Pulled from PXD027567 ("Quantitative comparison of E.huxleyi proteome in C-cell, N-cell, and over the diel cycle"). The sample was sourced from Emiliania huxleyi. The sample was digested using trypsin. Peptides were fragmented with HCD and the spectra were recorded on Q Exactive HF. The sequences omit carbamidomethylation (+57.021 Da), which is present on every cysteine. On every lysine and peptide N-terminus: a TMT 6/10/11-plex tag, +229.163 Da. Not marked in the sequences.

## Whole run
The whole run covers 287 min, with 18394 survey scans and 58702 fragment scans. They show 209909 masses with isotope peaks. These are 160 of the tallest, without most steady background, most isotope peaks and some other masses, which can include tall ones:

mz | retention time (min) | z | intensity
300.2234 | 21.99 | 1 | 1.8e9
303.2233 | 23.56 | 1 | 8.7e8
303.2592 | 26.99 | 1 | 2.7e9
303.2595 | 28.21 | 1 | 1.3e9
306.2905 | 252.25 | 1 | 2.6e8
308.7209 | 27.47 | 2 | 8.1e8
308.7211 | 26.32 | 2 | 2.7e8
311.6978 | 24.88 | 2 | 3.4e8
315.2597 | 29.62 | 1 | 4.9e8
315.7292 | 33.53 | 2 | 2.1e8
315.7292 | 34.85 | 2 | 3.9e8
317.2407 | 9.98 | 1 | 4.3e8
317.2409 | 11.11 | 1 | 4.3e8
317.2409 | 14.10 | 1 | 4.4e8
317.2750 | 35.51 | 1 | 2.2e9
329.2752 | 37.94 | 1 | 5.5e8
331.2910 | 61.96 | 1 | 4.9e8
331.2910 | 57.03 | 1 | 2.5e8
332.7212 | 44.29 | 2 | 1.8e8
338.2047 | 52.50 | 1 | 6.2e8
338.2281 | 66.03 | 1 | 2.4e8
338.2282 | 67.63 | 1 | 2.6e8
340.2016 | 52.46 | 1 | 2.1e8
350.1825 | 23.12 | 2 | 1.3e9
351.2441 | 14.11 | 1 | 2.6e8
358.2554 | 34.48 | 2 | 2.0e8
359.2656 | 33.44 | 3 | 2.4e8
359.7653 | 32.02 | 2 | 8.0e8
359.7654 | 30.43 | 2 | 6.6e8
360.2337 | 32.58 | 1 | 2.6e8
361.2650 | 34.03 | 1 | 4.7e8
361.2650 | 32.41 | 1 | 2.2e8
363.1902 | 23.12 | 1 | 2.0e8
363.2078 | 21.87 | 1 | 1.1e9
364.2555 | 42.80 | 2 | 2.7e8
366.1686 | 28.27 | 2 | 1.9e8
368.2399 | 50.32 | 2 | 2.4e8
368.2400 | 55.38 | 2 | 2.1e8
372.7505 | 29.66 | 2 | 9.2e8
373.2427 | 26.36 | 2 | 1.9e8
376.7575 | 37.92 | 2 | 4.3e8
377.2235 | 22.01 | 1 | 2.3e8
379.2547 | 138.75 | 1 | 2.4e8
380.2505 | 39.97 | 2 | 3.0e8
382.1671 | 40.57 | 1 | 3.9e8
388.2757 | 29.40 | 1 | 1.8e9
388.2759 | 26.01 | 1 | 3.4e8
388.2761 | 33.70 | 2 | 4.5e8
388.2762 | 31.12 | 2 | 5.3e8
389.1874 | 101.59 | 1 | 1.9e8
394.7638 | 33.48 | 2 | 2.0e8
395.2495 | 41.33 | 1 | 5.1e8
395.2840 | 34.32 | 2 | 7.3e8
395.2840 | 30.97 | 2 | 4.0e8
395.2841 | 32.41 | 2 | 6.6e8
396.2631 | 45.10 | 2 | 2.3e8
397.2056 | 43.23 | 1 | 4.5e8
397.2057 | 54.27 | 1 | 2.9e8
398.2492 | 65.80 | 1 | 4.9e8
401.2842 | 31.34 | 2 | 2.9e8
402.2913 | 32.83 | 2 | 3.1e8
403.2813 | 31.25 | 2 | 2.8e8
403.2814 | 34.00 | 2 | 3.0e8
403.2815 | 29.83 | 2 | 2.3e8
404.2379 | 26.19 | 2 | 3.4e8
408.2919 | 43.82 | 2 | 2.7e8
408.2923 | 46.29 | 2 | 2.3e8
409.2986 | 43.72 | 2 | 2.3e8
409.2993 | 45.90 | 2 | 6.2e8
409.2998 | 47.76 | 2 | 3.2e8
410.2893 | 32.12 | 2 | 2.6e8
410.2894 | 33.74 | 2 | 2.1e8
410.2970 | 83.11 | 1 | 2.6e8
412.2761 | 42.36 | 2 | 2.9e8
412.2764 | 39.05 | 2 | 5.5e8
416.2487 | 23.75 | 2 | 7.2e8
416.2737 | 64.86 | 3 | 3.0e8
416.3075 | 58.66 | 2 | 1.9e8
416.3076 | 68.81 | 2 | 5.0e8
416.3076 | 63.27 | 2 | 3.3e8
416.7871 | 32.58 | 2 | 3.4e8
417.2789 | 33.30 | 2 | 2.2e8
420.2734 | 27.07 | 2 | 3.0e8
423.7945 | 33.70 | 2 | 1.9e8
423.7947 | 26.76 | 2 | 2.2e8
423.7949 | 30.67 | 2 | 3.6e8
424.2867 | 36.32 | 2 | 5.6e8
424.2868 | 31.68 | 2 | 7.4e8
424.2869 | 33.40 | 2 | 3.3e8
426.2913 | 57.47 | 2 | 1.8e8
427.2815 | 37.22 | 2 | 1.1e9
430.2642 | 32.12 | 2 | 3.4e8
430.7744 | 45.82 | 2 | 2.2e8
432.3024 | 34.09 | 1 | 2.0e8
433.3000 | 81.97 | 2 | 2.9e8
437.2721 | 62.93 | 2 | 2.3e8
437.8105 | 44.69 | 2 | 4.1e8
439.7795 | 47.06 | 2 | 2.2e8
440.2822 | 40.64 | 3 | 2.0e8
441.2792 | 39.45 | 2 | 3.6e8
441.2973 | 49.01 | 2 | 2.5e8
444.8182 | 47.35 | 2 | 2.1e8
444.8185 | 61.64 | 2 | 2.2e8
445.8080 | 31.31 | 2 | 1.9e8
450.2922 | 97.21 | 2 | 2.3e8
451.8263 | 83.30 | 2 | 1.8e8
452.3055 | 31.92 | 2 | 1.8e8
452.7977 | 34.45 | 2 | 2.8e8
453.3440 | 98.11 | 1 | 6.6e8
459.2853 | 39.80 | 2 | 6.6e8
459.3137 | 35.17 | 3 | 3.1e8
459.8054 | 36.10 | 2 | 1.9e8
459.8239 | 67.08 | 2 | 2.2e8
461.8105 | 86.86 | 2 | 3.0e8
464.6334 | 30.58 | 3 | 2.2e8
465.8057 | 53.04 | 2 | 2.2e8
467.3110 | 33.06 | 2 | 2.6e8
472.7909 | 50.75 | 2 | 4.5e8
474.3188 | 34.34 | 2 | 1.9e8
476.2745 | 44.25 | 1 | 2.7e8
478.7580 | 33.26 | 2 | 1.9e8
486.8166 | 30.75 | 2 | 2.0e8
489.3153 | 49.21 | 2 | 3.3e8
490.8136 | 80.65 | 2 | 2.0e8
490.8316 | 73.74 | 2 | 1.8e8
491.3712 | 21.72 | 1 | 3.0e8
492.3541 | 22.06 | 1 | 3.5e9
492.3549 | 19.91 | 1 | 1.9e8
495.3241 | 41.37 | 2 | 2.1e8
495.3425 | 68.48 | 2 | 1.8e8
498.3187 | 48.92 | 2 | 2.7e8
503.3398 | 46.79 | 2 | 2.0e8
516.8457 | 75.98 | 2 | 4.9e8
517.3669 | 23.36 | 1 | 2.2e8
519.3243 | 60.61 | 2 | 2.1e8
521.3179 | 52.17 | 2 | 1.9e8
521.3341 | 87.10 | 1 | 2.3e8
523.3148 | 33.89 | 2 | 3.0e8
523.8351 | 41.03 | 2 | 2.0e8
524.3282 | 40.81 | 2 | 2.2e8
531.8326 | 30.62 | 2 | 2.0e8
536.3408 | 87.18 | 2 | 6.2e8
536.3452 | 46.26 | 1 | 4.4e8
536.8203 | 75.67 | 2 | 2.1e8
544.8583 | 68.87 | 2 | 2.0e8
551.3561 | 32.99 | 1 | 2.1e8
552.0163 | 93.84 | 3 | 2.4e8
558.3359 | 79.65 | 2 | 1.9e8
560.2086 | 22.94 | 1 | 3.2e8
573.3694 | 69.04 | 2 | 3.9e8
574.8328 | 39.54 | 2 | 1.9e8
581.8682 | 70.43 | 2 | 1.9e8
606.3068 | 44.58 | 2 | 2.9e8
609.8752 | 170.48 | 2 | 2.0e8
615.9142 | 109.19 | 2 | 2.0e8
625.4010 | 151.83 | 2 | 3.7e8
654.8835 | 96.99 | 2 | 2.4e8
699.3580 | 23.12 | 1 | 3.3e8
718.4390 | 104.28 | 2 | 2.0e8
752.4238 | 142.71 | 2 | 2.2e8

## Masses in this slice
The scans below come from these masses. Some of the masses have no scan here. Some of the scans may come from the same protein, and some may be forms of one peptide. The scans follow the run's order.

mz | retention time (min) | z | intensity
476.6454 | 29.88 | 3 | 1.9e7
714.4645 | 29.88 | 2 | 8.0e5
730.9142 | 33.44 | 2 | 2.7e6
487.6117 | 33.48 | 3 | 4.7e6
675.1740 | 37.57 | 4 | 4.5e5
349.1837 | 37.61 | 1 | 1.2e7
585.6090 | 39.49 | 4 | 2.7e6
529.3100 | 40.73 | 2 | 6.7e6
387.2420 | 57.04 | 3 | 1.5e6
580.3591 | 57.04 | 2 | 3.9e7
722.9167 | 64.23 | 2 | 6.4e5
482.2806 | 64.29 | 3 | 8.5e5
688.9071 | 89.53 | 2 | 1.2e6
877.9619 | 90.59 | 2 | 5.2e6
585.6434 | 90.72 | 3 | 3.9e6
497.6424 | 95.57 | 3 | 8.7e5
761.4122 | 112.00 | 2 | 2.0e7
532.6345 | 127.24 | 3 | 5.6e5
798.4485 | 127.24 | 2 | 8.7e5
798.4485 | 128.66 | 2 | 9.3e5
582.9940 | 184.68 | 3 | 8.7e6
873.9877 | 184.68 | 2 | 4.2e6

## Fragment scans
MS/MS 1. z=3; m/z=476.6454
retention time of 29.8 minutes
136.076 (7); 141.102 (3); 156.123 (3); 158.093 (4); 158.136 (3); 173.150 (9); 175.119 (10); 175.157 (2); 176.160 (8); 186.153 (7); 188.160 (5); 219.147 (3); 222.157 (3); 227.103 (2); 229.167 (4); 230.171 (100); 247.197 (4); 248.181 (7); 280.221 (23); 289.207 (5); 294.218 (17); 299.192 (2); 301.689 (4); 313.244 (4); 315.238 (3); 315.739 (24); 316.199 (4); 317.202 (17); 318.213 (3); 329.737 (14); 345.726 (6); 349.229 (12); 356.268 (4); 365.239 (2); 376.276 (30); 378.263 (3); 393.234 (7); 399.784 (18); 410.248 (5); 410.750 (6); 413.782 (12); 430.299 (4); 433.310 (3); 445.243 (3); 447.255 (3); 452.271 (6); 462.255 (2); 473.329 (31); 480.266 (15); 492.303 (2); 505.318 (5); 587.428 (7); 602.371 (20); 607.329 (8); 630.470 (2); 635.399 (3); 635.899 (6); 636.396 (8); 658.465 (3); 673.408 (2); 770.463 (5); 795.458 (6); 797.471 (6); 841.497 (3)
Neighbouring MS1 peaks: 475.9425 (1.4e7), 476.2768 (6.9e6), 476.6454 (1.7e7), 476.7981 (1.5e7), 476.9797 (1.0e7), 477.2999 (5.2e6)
Assigned peaks: 230.17 = cleaved tag, 294.22 = b(1)^2+, 301.69 = y(3)^2+, 329.74 = b(2)^2+, 376.28 = y(1), 378.26 = b(3)^2+, 413.78 = b(4)^2+, 505.32 = y(2), 587.43 = b(1), 602.37 = y(3), 630.47 = a(2), 658.47 = b(2), 673.41 = y(4), 770.46 = y(5), 841.50 = y(6)
Best hit: KAPAPEK, confident
Protein: Uncharacterized protein (EMIHUDRAFT_437396, R1DD79)

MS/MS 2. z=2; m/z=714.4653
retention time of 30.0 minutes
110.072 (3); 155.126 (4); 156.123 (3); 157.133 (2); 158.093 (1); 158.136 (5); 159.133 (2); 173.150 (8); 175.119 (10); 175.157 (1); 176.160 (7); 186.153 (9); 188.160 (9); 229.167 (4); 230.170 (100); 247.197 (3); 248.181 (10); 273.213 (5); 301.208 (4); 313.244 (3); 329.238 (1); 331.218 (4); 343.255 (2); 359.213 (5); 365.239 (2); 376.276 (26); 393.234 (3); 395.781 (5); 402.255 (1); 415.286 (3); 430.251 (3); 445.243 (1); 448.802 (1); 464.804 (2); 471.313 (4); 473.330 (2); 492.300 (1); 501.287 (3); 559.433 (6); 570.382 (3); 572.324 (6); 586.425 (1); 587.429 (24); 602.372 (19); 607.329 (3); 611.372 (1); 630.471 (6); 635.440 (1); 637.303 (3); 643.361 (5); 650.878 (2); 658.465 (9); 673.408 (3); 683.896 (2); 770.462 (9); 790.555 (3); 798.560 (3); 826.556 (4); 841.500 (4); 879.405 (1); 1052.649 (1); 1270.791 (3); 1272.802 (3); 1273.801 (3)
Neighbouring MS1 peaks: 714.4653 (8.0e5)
Same neutral mass as scan 1, at another charge and at about the same time. Recurring here: scan 1's b(1), b(2), y(1), y(3), y(4), y(5) and y(6).
Assigned peaks: 230.17 = cleaved tag, 376.28 = y(1), 559.43 = a(1), 587.43 = b(1), 602.37 = y(3), 630.47 = a(2), 658.47 = b(2), 673.41 = y(4), 770.46 = y(5), 798.56 = a(4), 826.56 = b(4), 841.50 = y(6), 1052.65 = b(6)
Best hit: KAPAPEK, probable
Protein: Uncharacterized protein (EMIHUDRAFT_437396, R1DD79)

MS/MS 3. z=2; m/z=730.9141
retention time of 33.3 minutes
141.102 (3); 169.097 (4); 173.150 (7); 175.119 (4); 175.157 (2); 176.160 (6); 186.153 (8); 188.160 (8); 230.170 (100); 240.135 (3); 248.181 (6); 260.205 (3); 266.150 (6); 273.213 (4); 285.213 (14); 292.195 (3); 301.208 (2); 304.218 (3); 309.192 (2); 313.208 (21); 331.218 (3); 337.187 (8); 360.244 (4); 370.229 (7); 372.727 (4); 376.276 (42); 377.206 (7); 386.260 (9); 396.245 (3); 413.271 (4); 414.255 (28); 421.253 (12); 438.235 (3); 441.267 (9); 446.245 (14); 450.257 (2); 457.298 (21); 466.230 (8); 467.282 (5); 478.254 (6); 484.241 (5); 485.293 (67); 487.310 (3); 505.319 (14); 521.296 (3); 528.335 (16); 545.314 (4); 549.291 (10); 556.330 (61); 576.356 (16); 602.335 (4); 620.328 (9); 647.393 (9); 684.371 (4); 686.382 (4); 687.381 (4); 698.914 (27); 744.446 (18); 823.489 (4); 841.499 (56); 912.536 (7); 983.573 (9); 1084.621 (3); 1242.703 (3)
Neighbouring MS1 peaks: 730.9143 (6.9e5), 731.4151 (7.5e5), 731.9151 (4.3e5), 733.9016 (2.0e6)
Assigned peaks: 230.17 = cleaved tag, 240.14 = internal AAP, 266.15 = internal APP, 337.19 = internal AAPP, 372.73 = y(5)^2+, 376.28 = y(1), 377.21 = b(1), 414.26 = b(2)-CH4SO, 421.25 = y(6)^2+, 450.26 = a(2), 466.23 = internal PPAAE, 478.25 = b(2), 485.29 = b(3)-CH4SO, 487.31 = y(2)-H2O, 505.32 = y(2), 521.30 = a(3), 549.29 = b(3), 556.33 = b(4)-CH4SO, 576.36 = y(3), 620.33 = b(4), 647.39 = y(4), 698.91 = prec-CH4SO^2+, 744.45 = y(5), 823.49 = y(6)-H2O, 841.50 = y(6), 912.54 = y(7), 983.57 = y(8), 1084.62 = y(9)
Best hit: M(+15.99)TAAPPAAEK, confident
Protein: Uncharacterized protein (EMIHUDRAFT_437396, R1DD79)

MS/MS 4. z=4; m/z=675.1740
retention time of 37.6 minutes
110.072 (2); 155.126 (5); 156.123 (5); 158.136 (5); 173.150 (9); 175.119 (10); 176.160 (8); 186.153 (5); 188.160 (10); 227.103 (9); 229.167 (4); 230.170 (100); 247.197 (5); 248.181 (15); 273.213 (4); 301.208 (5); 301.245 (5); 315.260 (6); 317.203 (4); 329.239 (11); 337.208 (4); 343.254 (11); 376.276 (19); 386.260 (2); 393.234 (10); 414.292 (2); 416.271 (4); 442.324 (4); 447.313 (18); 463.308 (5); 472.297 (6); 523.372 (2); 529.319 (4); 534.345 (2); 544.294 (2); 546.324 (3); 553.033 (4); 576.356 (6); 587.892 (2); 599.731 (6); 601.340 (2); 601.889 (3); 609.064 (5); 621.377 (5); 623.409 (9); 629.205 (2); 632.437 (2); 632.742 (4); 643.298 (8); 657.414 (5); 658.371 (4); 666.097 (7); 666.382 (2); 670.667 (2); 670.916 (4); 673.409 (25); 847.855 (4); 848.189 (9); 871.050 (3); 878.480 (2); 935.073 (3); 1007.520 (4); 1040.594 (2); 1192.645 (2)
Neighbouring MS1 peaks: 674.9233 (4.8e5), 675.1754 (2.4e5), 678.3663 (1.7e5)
Assigned peaks: 230.17 = cleaved tag, 337.21 = y(4)^2+, 376.28 = y(1), 447.31 = y(2), 553.03 = b(6)^3+, 576.36 = y(3), 601.89 = b(4)^2+, 609.06 = b(8)^3+, 632.74 = b(9)^3+, 670.67 = prec-NH3^4+, 670.92 = prec-NH3^4+ M+1, 673.41 = y(4), 1040.59 = y(8)
Best hit: KKEEPKPAAQPEAK via the M+1 peak, confident
Protein: Uncharacterized protein (EMIHUDRAFT_437396, R1DD79)

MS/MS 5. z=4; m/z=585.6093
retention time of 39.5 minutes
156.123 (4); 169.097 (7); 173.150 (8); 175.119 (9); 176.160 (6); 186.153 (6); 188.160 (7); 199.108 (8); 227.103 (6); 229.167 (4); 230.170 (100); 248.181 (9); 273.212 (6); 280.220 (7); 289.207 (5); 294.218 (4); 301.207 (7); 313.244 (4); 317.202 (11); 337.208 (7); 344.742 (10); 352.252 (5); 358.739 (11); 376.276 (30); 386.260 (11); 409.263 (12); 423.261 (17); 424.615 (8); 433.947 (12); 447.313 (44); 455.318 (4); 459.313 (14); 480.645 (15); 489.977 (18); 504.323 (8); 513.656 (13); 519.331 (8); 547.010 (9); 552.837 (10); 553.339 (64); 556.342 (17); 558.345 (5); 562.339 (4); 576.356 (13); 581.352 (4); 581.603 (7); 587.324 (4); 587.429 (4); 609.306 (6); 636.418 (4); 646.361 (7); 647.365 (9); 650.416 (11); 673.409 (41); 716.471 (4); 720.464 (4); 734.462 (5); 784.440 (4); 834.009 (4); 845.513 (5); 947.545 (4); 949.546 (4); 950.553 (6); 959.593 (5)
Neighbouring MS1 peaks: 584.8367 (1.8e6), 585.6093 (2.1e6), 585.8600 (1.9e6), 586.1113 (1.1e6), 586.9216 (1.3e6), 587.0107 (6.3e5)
Assigned peaks: 230.17 = cleaved tag, 294.22 = b(1)^2+, 337.21 = y(4)^2+, 358.74 = b(2)^2+, 376.28 = y(1), 423.26 = b(3)^2+, 433.95 = b(5)^3+, 447.31 = y(2), 489.98 = b(7)^3+, 513.66 = b(8)^3+, 556.34 = b(9)^3+, 558.35 = y(3)-H2O, 576.36 = y(3), 581.35 = prec-NH3^4+, 581.60 = prec-NH3^4+ M+1, 587.43 = b(1), 650.42 = b(5)^2+, 673.41 = y(4), 716.47 = b(2), 734.46 = b(7)^2+, 784.44 = y(5)-NH3, 834.01 = b(9)^2+, 845.51 = b(3)
Best hit: KEEPKPAAQPEAK, confident
Protein: Uncharacterized protein (EMIHUDRAFT_437396, R1DD79)

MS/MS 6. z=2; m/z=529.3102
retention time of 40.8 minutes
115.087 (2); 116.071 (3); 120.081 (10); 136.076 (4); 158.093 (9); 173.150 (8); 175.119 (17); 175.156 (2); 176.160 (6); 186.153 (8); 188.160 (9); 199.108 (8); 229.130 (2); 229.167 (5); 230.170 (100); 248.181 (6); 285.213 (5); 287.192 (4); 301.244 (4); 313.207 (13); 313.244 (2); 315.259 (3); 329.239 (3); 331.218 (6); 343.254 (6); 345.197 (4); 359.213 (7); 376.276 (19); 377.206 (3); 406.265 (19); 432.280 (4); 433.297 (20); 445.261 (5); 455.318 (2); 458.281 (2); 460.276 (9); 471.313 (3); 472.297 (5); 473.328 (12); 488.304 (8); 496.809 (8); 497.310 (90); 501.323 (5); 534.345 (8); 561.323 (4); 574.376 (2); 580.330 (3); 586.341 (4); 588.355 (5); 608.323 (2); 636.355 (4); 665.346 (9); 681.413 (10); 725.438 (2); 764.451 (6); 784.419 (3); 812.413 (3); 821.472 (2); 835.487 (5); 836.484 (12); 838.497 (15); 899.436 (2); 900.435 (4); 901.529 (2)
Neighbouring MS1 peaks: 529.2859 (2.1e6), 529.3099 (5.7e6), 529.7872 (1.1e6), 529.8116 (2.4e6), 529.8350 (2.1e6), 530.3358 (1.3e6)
Assigned peaks: none made
Best hit: not identified

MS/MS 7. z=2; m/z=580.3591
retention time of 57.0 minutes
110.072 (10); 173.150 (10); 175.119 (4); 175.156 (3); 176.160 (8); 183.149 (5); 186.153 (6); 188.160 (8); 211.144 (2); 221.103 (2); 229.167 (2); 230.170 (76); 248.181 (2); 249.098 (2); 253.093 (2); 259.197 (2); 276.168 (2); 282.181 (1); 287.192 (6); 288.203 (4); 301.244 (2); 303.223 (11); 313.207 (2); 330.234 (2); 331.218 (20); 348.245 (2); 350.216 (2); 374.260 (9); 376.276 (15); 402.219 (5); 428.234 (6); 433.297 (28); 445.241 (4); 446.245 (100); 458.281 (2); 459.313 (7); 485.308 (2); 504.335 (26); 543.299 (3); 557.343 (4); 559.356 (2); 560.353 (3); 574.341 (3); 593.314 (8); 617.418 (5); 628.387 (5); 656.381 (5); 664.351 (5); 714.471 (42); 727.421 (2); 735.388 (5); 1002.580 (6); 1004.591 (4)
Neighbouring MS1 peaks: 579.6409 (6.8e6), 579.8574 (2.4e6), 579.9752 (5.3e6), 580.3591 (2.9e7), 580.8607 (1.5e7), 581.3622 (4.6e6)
Assigned peaks: 183.15 = internal PI-CO, 211.14 = internal PI, 230.17 = cleaved tag, 282.18 = internal PIA, 303.22 = a(1), 331.22 = b(1), 376.28 = y(1), 428.23 = b(2)-H2O, 433.30 = y(2), 446.25 = b(2), 504.34 = y(3), 543.30 = b(3), 617.42 = y(4), 628.39 = a(4), 656.38 = b(4), 714.47 = y(5), 727.42 = b(5)
Best hit: TDPIAGK, confident
Protein: Uncharacterized protein (EMIHUDRAFT_437396, R1DD79)

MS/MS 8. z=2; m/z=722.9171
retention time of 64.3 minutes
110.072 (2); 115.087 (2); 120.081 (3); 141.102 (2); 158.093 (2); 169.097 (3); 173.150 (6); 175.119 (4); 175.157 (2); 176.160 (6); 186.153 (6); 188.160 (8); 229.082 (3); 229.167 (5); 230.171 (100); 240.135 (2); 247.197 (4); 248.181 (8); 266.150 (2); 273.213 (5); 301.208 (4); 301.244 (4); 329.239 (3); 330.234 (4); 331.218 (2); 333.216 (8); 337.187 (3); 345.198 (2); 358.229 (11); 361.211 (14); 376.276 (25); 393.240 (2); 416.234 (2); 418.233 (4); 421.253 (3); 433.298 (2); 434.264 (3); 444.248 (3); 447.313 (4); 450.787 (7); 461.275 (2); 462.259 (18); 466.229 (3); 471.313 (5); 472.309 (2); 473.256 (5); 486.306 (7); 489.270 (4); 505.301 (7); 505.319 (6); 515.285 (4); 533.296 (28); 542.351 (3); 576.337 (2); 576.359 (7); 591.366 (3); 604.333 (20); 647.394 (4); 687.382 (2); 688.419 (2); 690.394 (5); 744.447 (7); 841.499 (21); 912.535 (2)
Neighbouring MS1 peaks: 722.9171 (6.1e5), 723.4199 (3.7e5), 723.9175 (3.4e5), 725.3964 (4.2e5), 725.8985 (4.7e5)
Against scan 3, this peptide measures about 15.99 Da lighter. The peaks in common include scan 3's y(1), y(2), y(3), y(4), y(5), y(6), y(6)^2+ and y(7). Moved by the same mass: that scan's b(1) to 361.21, b(2) to 462.26, b(3) to 533.30, b(4) to 604.33.
Assigned peaks: 230.17 = cleaved tag, 240.14 = internal AAP, 266.15 = internal APP, 333.22 = a(1), 337.19 = internal AAPP, 361.21 = b(1), 376.28 = y(1), 421.25 = y(6)^2+, 434.26 = a(2), 444.25 = b(2)-H2O, 462.26 = b(2), 466.23 = internal PPAAE, 505.30 = a(3), 505.32 = y(2), 515.29 = b(3)-H2O, 533.30 = b(3), 576.34 = a(4), 576.36 = y(3), 604.33 = b(4), 647.39 = y(4), 744.45 = y(5), 841.50 = y(6), 912.54 = y(7)
Best hit: MTAAPPAAEK, confident
Protein: Uncharacterized protein (EMIHUDRAFT_437396, R1DD79)

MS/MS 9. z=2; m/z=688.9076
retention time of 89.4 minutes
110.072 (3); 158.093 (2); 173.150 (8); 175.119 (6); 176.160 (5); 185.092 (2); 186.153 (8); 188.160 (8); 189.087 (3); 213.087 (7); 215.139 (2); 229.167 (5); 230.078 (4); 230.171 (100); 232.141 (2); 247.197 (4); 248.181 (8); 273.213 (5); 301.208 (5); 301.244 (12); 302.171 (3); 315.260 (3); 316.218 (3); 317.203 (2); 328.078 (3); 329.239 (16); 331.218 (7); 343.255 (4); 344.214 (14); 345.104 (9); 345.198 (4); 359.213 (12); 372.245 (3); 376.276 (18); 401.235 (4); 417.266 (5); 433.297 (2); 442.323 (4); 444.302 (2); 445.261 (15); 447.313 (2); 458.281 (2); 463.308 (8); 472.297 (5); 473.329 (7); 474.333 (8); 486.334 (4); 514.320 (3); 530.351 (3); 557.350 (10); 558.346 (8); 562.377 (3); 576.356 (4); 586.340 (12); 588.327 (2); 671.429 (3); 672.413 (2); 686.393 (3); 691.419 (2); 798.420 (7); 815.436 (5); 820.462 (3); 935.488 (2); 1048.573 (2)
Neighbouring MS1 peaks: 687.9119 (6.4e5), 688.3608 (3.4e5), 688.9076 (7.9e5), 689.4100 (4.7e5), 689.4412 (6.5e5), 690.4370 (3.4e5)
Assigned peaks: 230.17 = cleaved tag, 301.24 = a(1), 329.24 = b(1), 376.28 = y(1), 442.32 = b(2), 463.31 = y(2), 557.35 = b(3), 562.38 = y(3), 686.39 = b(4), 691.42 = y(4), 815.44 = b(5), 820.46 = y(5), 935.49 = y(6), 1048.57 = y(7)
Best hit: VIDEEVSK, confident
Protein: ATP-dependent metalloprotease FtsH (EMIHUDRAFT_65828, R1DT90)

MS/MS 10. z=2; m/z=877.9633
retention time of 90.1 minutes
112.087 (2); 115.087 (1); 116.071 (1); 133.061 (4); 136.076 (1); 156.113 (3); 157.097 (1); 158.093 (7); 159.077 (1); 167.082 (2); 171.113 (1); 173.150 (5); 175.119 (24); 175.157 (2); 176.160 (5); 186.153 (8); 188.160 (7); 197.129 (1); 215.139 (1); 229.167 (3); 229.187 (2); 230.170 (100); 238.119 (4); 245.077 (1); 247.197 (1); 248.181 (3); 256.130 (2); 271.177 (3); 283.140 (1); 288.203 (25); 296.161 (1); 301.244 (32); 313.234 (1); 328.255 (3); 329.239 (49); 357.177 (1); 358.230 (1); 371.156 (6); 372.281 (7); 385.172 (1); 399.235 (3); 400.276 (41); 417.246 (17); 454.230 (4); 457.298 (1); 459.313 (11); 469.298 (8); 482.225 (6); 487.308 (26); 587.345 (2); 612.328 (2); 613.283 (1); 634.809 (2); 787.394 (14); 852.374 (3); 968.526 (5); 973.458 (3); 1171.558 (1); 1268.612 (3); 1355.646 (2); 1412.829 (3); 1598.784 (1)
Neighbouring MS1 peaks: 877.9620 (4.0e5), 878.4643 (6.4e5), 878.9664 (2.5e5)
Assigned peaks: 112.09 = R-NH3 immonium, 158.09 = y(1)-NH3, 159.08 = internal AS, 175.12 = y(1), 230.17 = cleaved tag, 238.12 = internal ASP-H2O, 245.08 = internal DE, 256.13 = internal ASP, 271.18 = y(2)-NH3, 288.20 = y(2), 296.16 = internal PPT, 301.24 = a(1), 329.24 = b(1), 371.16 = internal GEPS, 372.28 = a(2), 385.17 = internal PTGE, 399.24 = y(3)-H2O, 400.28 = b(2), 417.25 = y(3), 459.31 = a(3), 469.30 = b(3)-H2O, 482.23 = internal PPTGE, 487.31 = b(3), 613.28 = internal PSADEL, 634.81 = y(12)^2+, 787.39 = y(7), 968.53 = b(8), 973.46 = y(9), 1171.56 = y(11), 1268.61 = y(12), 1355.65 = y(13)
Best hit: VASPPTGEPSADELR, confident
Protein: Uncharacterized protein (EMIHUDRAFT_437396, R1DD79)

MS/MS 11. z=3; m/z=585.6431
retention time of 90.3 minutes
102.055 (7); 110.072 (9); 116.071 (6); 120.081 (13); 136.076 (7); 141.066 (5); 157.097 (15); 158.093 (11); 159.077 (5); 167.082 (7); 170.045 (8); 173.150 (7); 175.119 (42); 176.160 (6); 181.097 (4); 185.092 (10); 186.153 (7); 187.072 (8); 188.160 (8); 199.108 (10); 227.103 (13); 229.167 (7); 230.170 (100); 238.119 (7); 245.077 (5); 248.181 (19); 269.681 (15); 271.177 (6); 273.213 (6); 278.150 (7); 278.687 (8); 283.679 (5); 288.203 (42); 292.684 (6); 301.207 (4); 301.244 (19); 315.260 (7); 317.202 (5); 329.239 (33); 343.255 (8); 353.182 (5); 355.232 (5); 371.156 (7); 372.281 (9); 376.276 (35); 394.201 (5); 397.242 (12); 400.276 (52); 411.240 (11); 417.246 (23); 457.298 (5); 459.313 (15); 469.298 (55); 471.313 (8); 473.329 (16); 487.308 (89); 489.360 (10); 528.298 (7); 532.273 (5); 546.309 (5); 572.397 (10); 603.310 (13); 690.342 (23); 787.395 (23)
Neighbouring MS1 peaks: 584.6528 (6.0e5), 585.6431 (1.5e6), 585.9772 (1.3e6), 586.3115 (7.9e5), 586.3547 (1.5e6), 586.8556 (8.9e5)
Same neutral mass as scan 10, in a different charge state and at about the same time. Recurring here: scan 10's b(1), b(2), b(3), y(1), y(2), y(3) and y(7).
Assigned peaks: 102.06 = E immonium, 141.07 = internal AS-H2O, 157.10 = internal SP-CO, 158.09 = y(1)-NH3, 159.08 = internal AS, 167.08 = internal SP-H2O, 175.12 = y(1), 181.10 = internal PT-H2O, 185.09 = internal SP, 187.07 = internal GE, 199.11 = internal PT, 227.10 = internal EP, 230.17 = cleaved tag, 245.08 = internal DE, 271.18 = y(2)-NH3, 288.20 = y(2), 301.24 = a(1), 329.24 = b(1), 353.18 = internal ASPP, 371.16 = internal GEPS, 372.28 = a(2), 394.20 = y(7)^2+, 400.28 = b(2), 417.25 = y(3), 459.31 = a(3), 469.30 = b(3)-H2O, 487.31 = b(3), 532.27 = y(4), 603.31 = y(5), 690.34 = y(6), 787.40 = y(7)
Best hit: VASPPTGEPSADELR, confident
Protein: Uncharacterized protein (EMIHUDRAFT_437396, R1DD79)

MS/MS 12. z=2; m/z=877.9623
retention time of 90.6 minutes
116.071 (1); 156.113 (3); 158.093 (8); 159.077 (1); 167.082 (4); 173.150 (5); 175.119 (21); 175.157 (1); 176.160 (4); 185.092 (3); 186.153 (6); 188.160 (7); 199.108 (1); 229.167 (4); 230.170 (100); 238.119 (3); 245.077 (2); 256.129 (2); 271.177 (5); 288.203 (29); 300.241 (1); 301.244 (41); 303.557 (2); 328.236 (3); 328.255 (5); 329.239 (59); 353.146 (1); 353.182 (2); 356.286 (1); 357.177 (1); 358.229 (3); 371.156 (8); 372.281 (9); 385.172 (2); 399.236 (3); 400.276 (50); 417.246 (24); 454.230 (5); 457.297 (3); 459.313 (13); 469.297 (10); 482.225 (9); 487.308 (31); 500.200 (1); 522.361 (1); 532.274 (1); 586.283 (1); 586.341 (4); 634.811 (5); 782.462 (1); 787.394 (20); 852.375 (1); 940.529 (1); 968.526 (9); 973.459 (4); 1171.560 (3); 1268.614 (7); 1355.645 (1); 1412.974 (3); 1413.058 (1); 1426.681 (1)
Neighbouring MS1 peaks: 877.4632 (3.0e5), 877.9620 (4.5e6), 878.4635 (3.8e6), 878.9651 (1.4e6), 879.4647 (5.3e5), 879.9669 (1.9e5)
Same precursor as scan 10. The peaks in common include scan 10's y(2), y(3), y(7), y(9), y(11), y(12), y(12)^2+ and y(13).
Assigned peaks: 158.09 = y(1)-NH3, 159.08 = internal AS, 167.08 = internal SP-H2O, 175.12 = y(1), 185.09 = internal SP, 199.11 = internal PT, 230.17 = cleaved tag, 238.12 = internal ASP-H2O, 245.08 = internal DE, 256.13 = internal ASP, 271.18 = y(2)-NH3, 288.20 = y(2), 301.24 = a(1), 329.24 = b(1), 353.18 = internal ASPP, 371.16 = internal GEPS, 372.28 = a(2), 385.17 = internal PTGE, 399.24 = y(3)-H2O, 400.28 = b(2), 417.25 = y(3), 459.31 = a(3), 469.30 = b(3)-H2O, 482.23 = internal PPTGE, 487.31 = b(3), 500.20 = internal PSADE, 532.27 = y(4), 586.28 = y(11)^2+, 634.81 = y(12)^2+, 782.46 = b(6), 787.39 = y(7), 940.53 = a(8), 968.53 = b(8), 973.46 = y(9), 1171.56 = y(11), 1268.61 = y(12), 1355.65 = y(13), 1426.68 = y(14)
Best hit: VASPPTGEPSADELR, confident
Protein: Uncharacterized protein (EMIHUDRAFT_437396, R1DD79)

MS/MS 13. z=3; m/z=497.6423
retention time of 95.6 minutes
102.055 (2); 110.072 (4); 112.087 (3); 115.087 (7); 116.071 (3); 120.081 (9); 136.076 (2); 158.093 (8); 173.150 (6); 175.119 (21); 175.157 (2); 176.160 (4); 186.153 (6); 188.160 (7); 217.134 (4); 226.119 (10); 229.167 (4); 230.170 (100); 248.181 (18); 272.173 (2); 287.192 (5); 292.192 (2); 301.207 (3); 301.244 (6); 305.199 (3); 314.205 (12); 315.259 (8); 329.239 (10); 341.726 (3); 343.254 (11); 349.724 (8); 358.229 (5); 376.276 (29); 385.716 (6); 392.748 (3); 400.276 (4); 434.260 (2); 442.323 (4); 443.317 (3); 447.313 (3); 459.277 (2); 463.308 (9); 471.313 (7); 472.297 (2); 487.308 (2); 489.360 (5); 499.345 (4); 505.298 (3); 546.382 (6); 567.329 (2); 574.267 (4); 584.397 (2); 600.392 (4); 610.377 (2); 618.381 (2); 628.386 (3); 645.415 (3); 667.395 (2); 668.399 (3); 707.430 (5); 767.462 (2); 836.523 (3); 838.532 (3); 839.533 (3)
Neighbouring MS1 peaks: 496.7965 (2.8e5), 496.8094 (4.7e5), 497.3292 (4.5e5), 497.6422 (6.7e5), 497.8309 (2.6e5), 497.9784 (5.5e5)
Assigned peaks: 102.06 = E immonium, 112.09 = R-NH3 immonium, 120.08 = F immonium, 230.17 = cleaved tag, 301.24 = a(1), 329.24 = b(1), 376.28 = y(1), 392.75 = b(5)^2+, 442.32 = b(2), 463.31 = y(2), 499.35 = b(3), 600.39 = a(4), 610.38 = y(3), 628.39 = b(4), 707.43 = y(4), 767.46 = b(5)-NH3
Best hit: VLGERPFSK, confident
Protein: ATP-dependent metalloprotease FtsH (EMIHUDRAFT_65828, R1DT90)

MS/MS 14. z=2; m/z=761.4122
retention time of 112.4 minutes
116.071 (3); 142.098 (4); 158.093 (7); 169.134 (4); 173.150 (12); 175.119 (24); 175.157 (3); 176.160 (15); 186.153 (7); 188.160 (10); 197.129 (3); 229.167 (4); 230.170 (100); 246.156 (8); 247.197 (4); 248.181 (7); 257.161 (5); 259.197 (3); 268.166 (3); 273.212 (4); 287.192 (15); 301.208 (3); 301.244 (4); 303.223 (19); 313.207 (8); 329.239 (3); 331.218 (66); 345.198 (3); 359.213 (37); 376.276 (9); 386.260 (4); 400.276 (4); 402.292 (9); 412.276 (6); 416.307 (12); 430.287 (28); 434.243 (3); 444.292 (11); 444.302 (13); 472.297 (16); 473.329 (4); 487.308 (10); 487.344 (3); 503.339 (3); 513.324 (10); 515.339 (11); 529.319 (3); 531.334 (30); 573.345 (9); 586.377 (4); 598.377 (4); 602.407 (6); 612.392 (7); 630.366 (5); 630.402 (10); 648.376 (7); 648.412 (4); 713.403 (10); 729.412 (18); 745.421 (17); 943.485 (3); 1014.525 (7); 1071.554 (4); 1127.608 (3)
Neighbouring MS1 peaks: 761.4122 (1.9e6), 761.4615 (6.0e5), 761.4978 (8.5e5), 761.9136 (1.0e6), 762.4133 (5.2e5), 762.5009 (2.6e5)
Assigned peaks: none made
Best hit: unknown

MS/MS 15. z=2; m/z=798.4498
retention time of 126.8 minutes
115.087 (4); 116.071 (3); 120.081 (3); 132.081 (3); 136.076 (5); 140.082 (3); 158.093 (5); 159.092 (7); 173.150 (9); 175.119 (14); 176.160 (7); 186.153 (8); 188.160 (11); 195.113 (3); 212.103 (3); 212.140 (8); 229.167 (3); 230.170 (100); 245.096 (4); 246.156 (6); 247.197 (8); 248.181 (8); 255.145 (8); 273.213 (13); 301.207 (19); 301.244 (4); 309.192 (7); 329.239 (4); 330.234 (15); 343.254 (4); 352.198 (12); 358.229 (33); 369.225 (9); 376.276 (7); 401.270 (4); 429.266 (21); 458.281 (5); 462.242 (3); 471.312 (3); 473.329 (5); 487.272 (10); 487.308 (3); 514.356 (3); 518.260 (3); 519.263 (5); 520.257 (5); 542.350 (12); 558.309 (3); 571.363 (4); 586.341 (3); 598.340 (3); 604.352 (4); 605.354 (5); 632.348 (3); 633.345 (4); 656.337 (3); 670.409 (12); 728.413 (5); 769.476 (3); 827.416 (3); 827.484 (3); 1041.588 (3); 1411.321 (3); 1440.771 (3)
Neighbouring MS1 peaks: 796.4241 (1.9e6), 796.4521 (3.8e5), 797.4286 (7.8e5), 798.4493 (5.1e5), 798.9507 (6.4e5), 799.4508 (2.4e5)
Assigned peaks: 158.09 = y(1)-NH3, 159.09 = W immonium, 175.12 = y(1), 230.17 = cleaved tag, 255.15 = y(2)-NH3, 330.23 = a(1), 352.20 = y(3)-NH3, 358.23 = b(1), 369.23 = y(3), 401.27 = a(2), 429.27 = b(2), 514.36 = a(3), 519.26 = y(9)-NH3^2+, 542.35 = b(3), 670.41 = b(4), 769.48 = b(5), 827.42 = y(7), 1041.59 = b(8)
Best hit: QALQVGTNWPPR, confident
Protein: Uncharacterized protein (EMIHUDRAFT_437396, R1DD79)

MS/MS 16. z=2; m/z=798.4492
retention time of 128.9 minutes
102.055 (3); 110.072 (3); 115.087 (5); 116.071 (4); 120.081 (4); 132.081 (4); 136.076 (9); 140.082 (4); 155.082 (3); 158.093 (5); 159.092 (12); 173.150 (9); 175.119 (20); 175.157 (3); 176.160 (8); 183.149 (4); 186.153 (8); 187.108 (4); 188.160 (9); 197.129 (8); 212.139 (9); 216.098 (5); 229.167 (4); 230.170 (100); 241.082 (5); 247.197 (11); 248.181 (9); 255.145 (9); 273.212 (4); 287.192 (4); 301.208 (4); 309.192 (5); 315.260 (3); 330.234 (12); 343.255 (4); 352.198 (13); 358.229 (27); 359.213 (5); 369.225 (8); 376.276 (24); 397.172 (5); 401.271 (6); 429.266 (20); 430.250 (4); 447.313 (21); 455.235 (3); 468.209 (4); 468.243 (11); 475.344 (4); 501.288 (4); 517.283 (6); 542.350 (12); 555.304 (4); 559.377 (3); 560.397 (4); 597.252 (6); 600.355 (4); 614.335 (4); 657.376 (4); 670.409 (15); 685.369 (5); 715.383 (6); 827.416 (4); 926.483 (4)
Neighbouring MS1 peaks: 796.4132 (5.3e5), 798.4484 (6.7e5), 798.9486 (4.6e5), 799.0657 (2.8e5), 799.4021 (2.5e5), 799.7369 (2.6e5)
Same precursor as scan 15, but 2 min later. The peaks in common include that scan's b(1), b(2), b(3), b(4), y(1), y(3) and y(7).
Assigned peaks: 158.09 = y(1)-NH3, 159.09 = W immonium, 175.12 = y(1), 230.17 = cleaved tag, 255.15 = y(2)-NH3, 330.23 = a(1), 352.20 = y(3)-NH3, 358.23 = b(1), 369.23 = y(3), 401.27 = a(2), 429.27 = b(2), 455.24 = y(8)-NH3^2+, 542.35 = b(3), 555.30 = y(4), 670.41 = b(4), 827.42 = y(7), 926.48 = y(8)
Best hit: QALQVGTNWPPR, confident
Protein: Uncharacterized protein (EMIHUDRAFT_437396, R1DD79)

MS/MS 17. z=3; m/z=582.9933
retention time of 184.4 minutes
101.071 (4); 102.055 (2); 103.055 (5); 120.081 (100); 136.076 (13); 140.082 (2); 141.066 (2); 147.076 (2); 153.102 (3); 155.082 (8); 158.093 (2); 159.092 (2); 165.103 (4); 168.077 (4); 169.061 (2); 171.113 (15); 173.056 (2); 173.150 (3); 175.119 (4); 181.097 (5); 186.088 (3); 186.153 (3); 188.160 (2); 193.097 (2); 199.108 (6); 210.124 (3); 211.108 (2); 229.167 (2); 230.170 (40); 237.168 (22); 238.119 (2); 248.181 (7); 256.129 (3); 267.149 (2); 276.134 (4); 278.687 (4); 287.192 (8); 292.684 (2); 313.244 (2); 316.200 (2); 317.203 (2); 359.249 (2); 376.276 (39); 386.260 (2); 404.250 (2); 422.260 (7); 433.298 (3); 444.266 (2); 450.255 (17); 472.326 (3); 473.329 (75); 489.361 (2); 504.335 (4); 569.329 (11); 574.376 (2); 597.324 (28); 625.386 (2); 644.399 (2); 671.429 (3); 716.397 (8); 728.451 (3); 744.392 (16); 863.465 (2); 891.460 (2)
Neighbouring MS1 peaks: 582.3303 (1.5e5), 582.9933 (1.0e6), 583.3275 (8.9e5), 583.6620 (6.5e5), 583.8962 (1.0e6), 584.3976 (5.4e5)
Assigned peaks: 101.07 = Q immonium, 120.08 = F immonium, 136.08 = Y immonium, 155.08 = internal GP, 158.09 = internal QG-CO, 171.11 = internal PT-CO, 181.10 = internal PT-H2O, 186.09 = internal QG, 199.11 = internal PT, 230.17 = cleaved tag, 237.17 = y(2)^2+, 238.12 = internal GPT-H2O, 256.13 = internal GPT, 276.13 = internal FQ, 278.69 = y(3)-H2O^2+, 287.19 = b(1), 359.25 = y(1)-NH3, 376.28 = y(1), 422.26 = a(2), 450.26 = b(2), 473.33 = y(2), 569.33 = a(3), 574.38 = y(3), 597.32 = b(3), 671.43 = y(4), 716.40 = a(4), 728.45 = y(5), 744.39 = b(4), 863.47 = a(5), 891.46 = b(5)
Best hit: GYFFFQGPTPK, confident
Protein: Uncharacterized protein (EMIHUDRAFT_437396, R1DD79)

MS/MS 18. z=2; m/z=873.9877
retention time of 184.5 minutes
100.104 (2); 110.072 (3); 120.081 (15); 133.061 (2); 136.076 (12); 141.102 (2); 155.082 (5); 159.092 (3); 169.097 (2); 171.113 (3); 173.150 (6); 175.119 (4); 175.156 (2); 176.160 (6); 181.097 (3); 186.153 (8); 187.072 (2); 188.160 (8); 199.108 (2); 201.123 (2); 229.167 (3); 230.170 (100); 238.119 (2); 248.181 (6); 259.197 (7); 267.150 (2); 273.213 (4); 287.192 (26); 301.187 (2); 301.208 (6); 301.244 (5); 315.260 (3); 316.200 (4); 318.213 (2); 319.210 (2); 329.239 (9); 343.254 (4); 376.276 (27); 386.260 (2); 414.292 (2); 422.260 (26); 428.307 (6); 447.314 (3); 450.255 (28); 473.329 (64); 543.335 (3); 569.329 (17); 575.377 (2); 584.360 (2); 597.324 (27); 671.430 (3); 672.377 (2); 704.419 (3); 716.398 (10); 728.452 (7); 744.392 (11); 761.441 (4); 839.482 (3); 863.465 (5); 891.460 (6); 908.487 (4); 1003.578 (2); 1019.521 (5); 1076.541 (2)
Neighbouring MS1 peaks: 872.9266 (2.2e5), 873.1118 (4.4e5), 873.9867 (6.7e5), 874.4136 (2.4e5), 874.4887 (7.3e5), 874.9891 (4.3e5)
Same neutral mass as scan 17, at another charge and at about the same time. Shared peaks include scan 17's b(2), b(3), b(4), b(5), y(1), y(2), y(4) and y(5).
Assigned peaks: 120.08 = F immonium, 136.08 = Y immonium, 155.08 = internal GP, 171.11 = internal PT-CO, 181.10 = internal PT-H2O, 199.11 = internal PT, 230.17 = cleaved tag, 259.20 = a(1), 287.19 = b(1), 376.28 = y(1), 422.26 = a(2), 450.26 = b(2), 473.33 = y(2), 569.33 = a(3), 597.32 = b(3), 671.43 = y(4), 716.40 = a(4), 728.45 = y(5), 744.39 = b(4), 839.48 = y(6)-NH3, 863.47 = a(5), 891.46 = b(5), 1003.58 = y(7), 1019.52 = b(6), 1076.54 = b(7)
Best hit: GYFFFQGPTPK, confident
Protein: Uncharacterized protein (EMIHUDRAFT_437396, R1DD79)

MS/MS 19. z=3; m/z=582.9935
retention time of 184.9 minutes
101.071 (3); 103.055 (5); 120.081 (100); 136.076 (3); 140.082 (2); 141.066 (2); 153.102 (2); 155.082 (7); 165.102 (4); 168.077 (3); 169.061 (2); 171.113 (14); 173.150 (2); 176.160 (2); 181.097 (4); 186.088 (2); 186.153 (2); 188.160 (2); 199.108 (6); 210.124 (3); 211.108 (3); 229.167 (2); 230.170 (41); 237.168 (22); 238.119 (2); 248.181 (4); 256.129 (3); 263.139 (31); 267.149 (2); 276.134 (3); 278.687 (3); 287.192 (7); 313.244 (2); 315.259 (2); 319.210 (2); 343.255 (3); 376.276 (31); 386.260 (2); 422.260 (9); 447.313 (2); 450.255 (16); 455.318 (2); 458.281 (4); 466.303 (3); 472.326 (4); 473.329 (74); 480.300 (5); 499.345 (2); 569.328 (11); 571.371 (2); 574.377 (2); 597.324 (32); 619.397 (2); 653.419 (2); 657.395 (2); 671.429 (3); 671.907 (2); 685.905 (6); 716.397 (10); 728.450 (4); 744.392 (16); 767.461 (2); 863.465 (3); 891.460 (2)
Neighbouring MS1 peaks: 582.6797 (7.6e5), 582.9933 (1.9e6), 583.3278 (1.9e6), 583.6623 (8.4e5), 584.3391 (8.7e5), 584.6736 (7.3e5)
Same precursor as scan 17. The peaks in common include that scan's b(4), b(5), y(1), y(2), y(2)^2+, y(3), y(4) and y(5).
Assigned peaks: 101.07 = Q immonium, 120.08 = F immonium, 136.08 = Y immonium, 155.08 = internal GP, 171.11 = internal PT-CO, 181.10 = internal PT-H2O, 186.09 = internal QG, 199.11 = internal PT, 230.17 = cleaved tag, 237.17 = y(2)^2+, 238.12 = internal GPT-H2O, 256.13 = internal GPT, 276.13 = internal FQ, 278.69 = y(3)-H2O^2+, 287.19 = b(1), 376.28 = y(1), 422.26 = a(2), 450.26 = b(2), 455.32 = y(2)-H2O, 473.33 = y(2), 569.33 = a(3), 574.38 = y(3), 597.32 = b(3), 653.42 = y(4)-H2O, 671.43 = y(4), 716.40 = a(4), 728.45 = y(5), 744.39 = b(4), 863.47 = a(5), 891.46 = b(5)
Best hit: GYFFFQGPTPK, confident
Protein: Uncharacterized protein (EMIHUDRAFT_437396, R1DD79)

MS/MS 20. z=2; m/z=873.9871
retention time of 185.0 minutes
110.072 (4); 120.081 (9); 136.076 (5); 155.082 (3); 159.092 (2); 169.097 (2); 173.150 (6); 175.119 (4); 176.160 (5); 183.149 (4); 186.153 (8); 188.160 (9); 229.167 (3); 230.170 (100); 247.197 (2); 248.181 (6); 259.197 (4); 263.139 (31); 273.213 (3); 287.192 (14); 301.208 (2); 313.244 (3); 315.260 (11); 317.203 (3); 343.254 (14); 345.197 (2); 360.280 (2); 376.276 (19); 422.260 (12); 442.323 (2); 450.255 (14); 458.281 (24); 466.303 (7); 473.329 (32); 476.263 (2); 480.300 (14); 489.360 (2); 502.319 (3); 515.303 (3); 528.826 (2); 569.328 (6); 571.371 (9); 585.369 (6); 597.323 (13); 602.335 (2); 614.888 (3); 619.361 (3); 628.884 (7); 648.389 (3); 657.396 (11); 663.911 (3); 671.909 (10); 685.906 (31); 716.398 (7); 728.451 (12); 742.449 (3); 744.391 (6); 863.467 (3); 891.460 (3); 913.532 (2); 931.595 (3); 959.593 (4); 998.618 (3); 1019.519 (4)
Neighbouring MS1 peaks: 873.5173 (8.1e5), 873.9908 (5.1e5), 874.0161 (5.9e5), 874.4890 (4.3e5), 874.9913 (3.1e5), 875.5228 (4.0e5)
Same neutral mass as scan 19, at another charge and at about the same time. The peaks in common include scan 19's b(1), b(2), b(3), b(4), b(5), y(1), y(2) and y(5).
Assigned peaks: 120.08 = F immonium, 136.08 = Y immonium, 230.17 = cleaved tag, 259.20 = a(1), 287.19 = b(1), 376.28 = y(1), 422.26 = a(2), 450.26 = b(2), 473.33 = y(2), 569.33 = a(3), 597.32 = b(3), 716.40 = a(4), 728.45 = y(5), 744.39 = b(4), 863.47 = a(5), 891.46 = b(5), 1019.52 = b(6)
Best hit: GYFFFQGPTPK, confident
Protein: Uncharacterized protein (EMIHUDRAFT_437396, R1DD79)

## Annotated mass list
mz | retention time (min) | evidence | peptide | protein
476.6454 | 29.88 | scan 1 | KAPAPEK | Uncharacterized protein (R1DD79)
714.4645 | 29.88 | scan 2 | KAPAPEK | Uncharacterized protein (R1DD79)
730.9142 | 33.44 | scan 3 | M(+15.99)TAAPPAAEK | Uncharacterized protein (R1DD79)
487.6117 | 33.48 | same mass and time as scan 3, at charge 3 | M(+15.99)TAAPPAAEK | Uncharacterized protein (R1DD79)
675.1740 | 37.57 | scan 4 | KKEEPKPAAQPEAK via the M+1 peak | Uncharacterized protein (R1DD79)
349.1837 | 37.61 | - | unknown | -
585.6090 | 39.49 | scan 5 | KEEPKPAAQPEAK | Uncharacterized protein (R1DD79)
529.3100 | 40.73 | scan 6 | unknown | -
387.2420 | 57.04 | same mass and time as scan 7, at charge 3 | TDPIAGK | Uncharacterized protein (R1DD79)
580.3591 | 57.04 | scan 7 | TDPIAGK | Uncharacterized protein (R1DD79)
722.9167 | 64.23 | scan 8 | MTAAPPAAEK | Uncharacterized protein (R1DD79)
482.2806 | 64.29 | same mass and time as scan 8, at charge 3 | MTAAPPAAEK | Uncharacterized protein (R1DD79)
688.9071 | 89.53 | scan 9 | VIDEEVSK | ATP-dependent metalloprotease FtsH (R1DT90)
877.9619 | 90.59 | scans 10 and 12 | VASPPTGEPSADELR | Uncharacterized protein (R1DD79)
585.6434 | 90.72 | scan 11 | VASPPTGEPSADELR | Uncharacterized protein (R1DD79)
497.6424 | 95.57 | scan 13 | VLGERPFSK | ATP-dependent metalloprotease FtsH (R1DT90)
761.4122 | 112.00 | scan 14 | unknown | -
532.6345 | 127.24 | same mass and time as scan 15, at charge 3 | QALQVGTNWPPR | Uncharacterized protein (R1DD79)
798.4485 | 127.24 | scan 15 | QALQVGTNWPPR | Uncharacterized protein (R1DD79)
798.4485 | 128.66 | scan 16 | QALQVGTNWPPR | Uncharacterized protein (R1DD79)
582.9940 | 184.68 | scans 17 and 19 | GYFFFQGPTPK | Uncharacterized protein (R1DD79)
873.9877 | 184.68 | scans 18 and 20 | GYFFFQGPTPK | Uncharacterized protein (R1DD79)

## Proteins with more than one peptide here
- Scans 1, 2, 3, 4, 5, 7, 8, 10, 11, 12, 15, 16, 17, 18, 19 and 20: 8 peptides of Uncharacterized protein (EMIHUDRAFT_437396, R1DD79). These scans cover residues 53-82, 135-165 and 168-182 of its 200 residues.
- Scans 9 and 13: 2 peptides of ATP-dependent metalloprotease FtsH (EMIHUDRAFT_65828, R1DT90). These scans cover residues 463-470 and 511-519 of its 568 residues.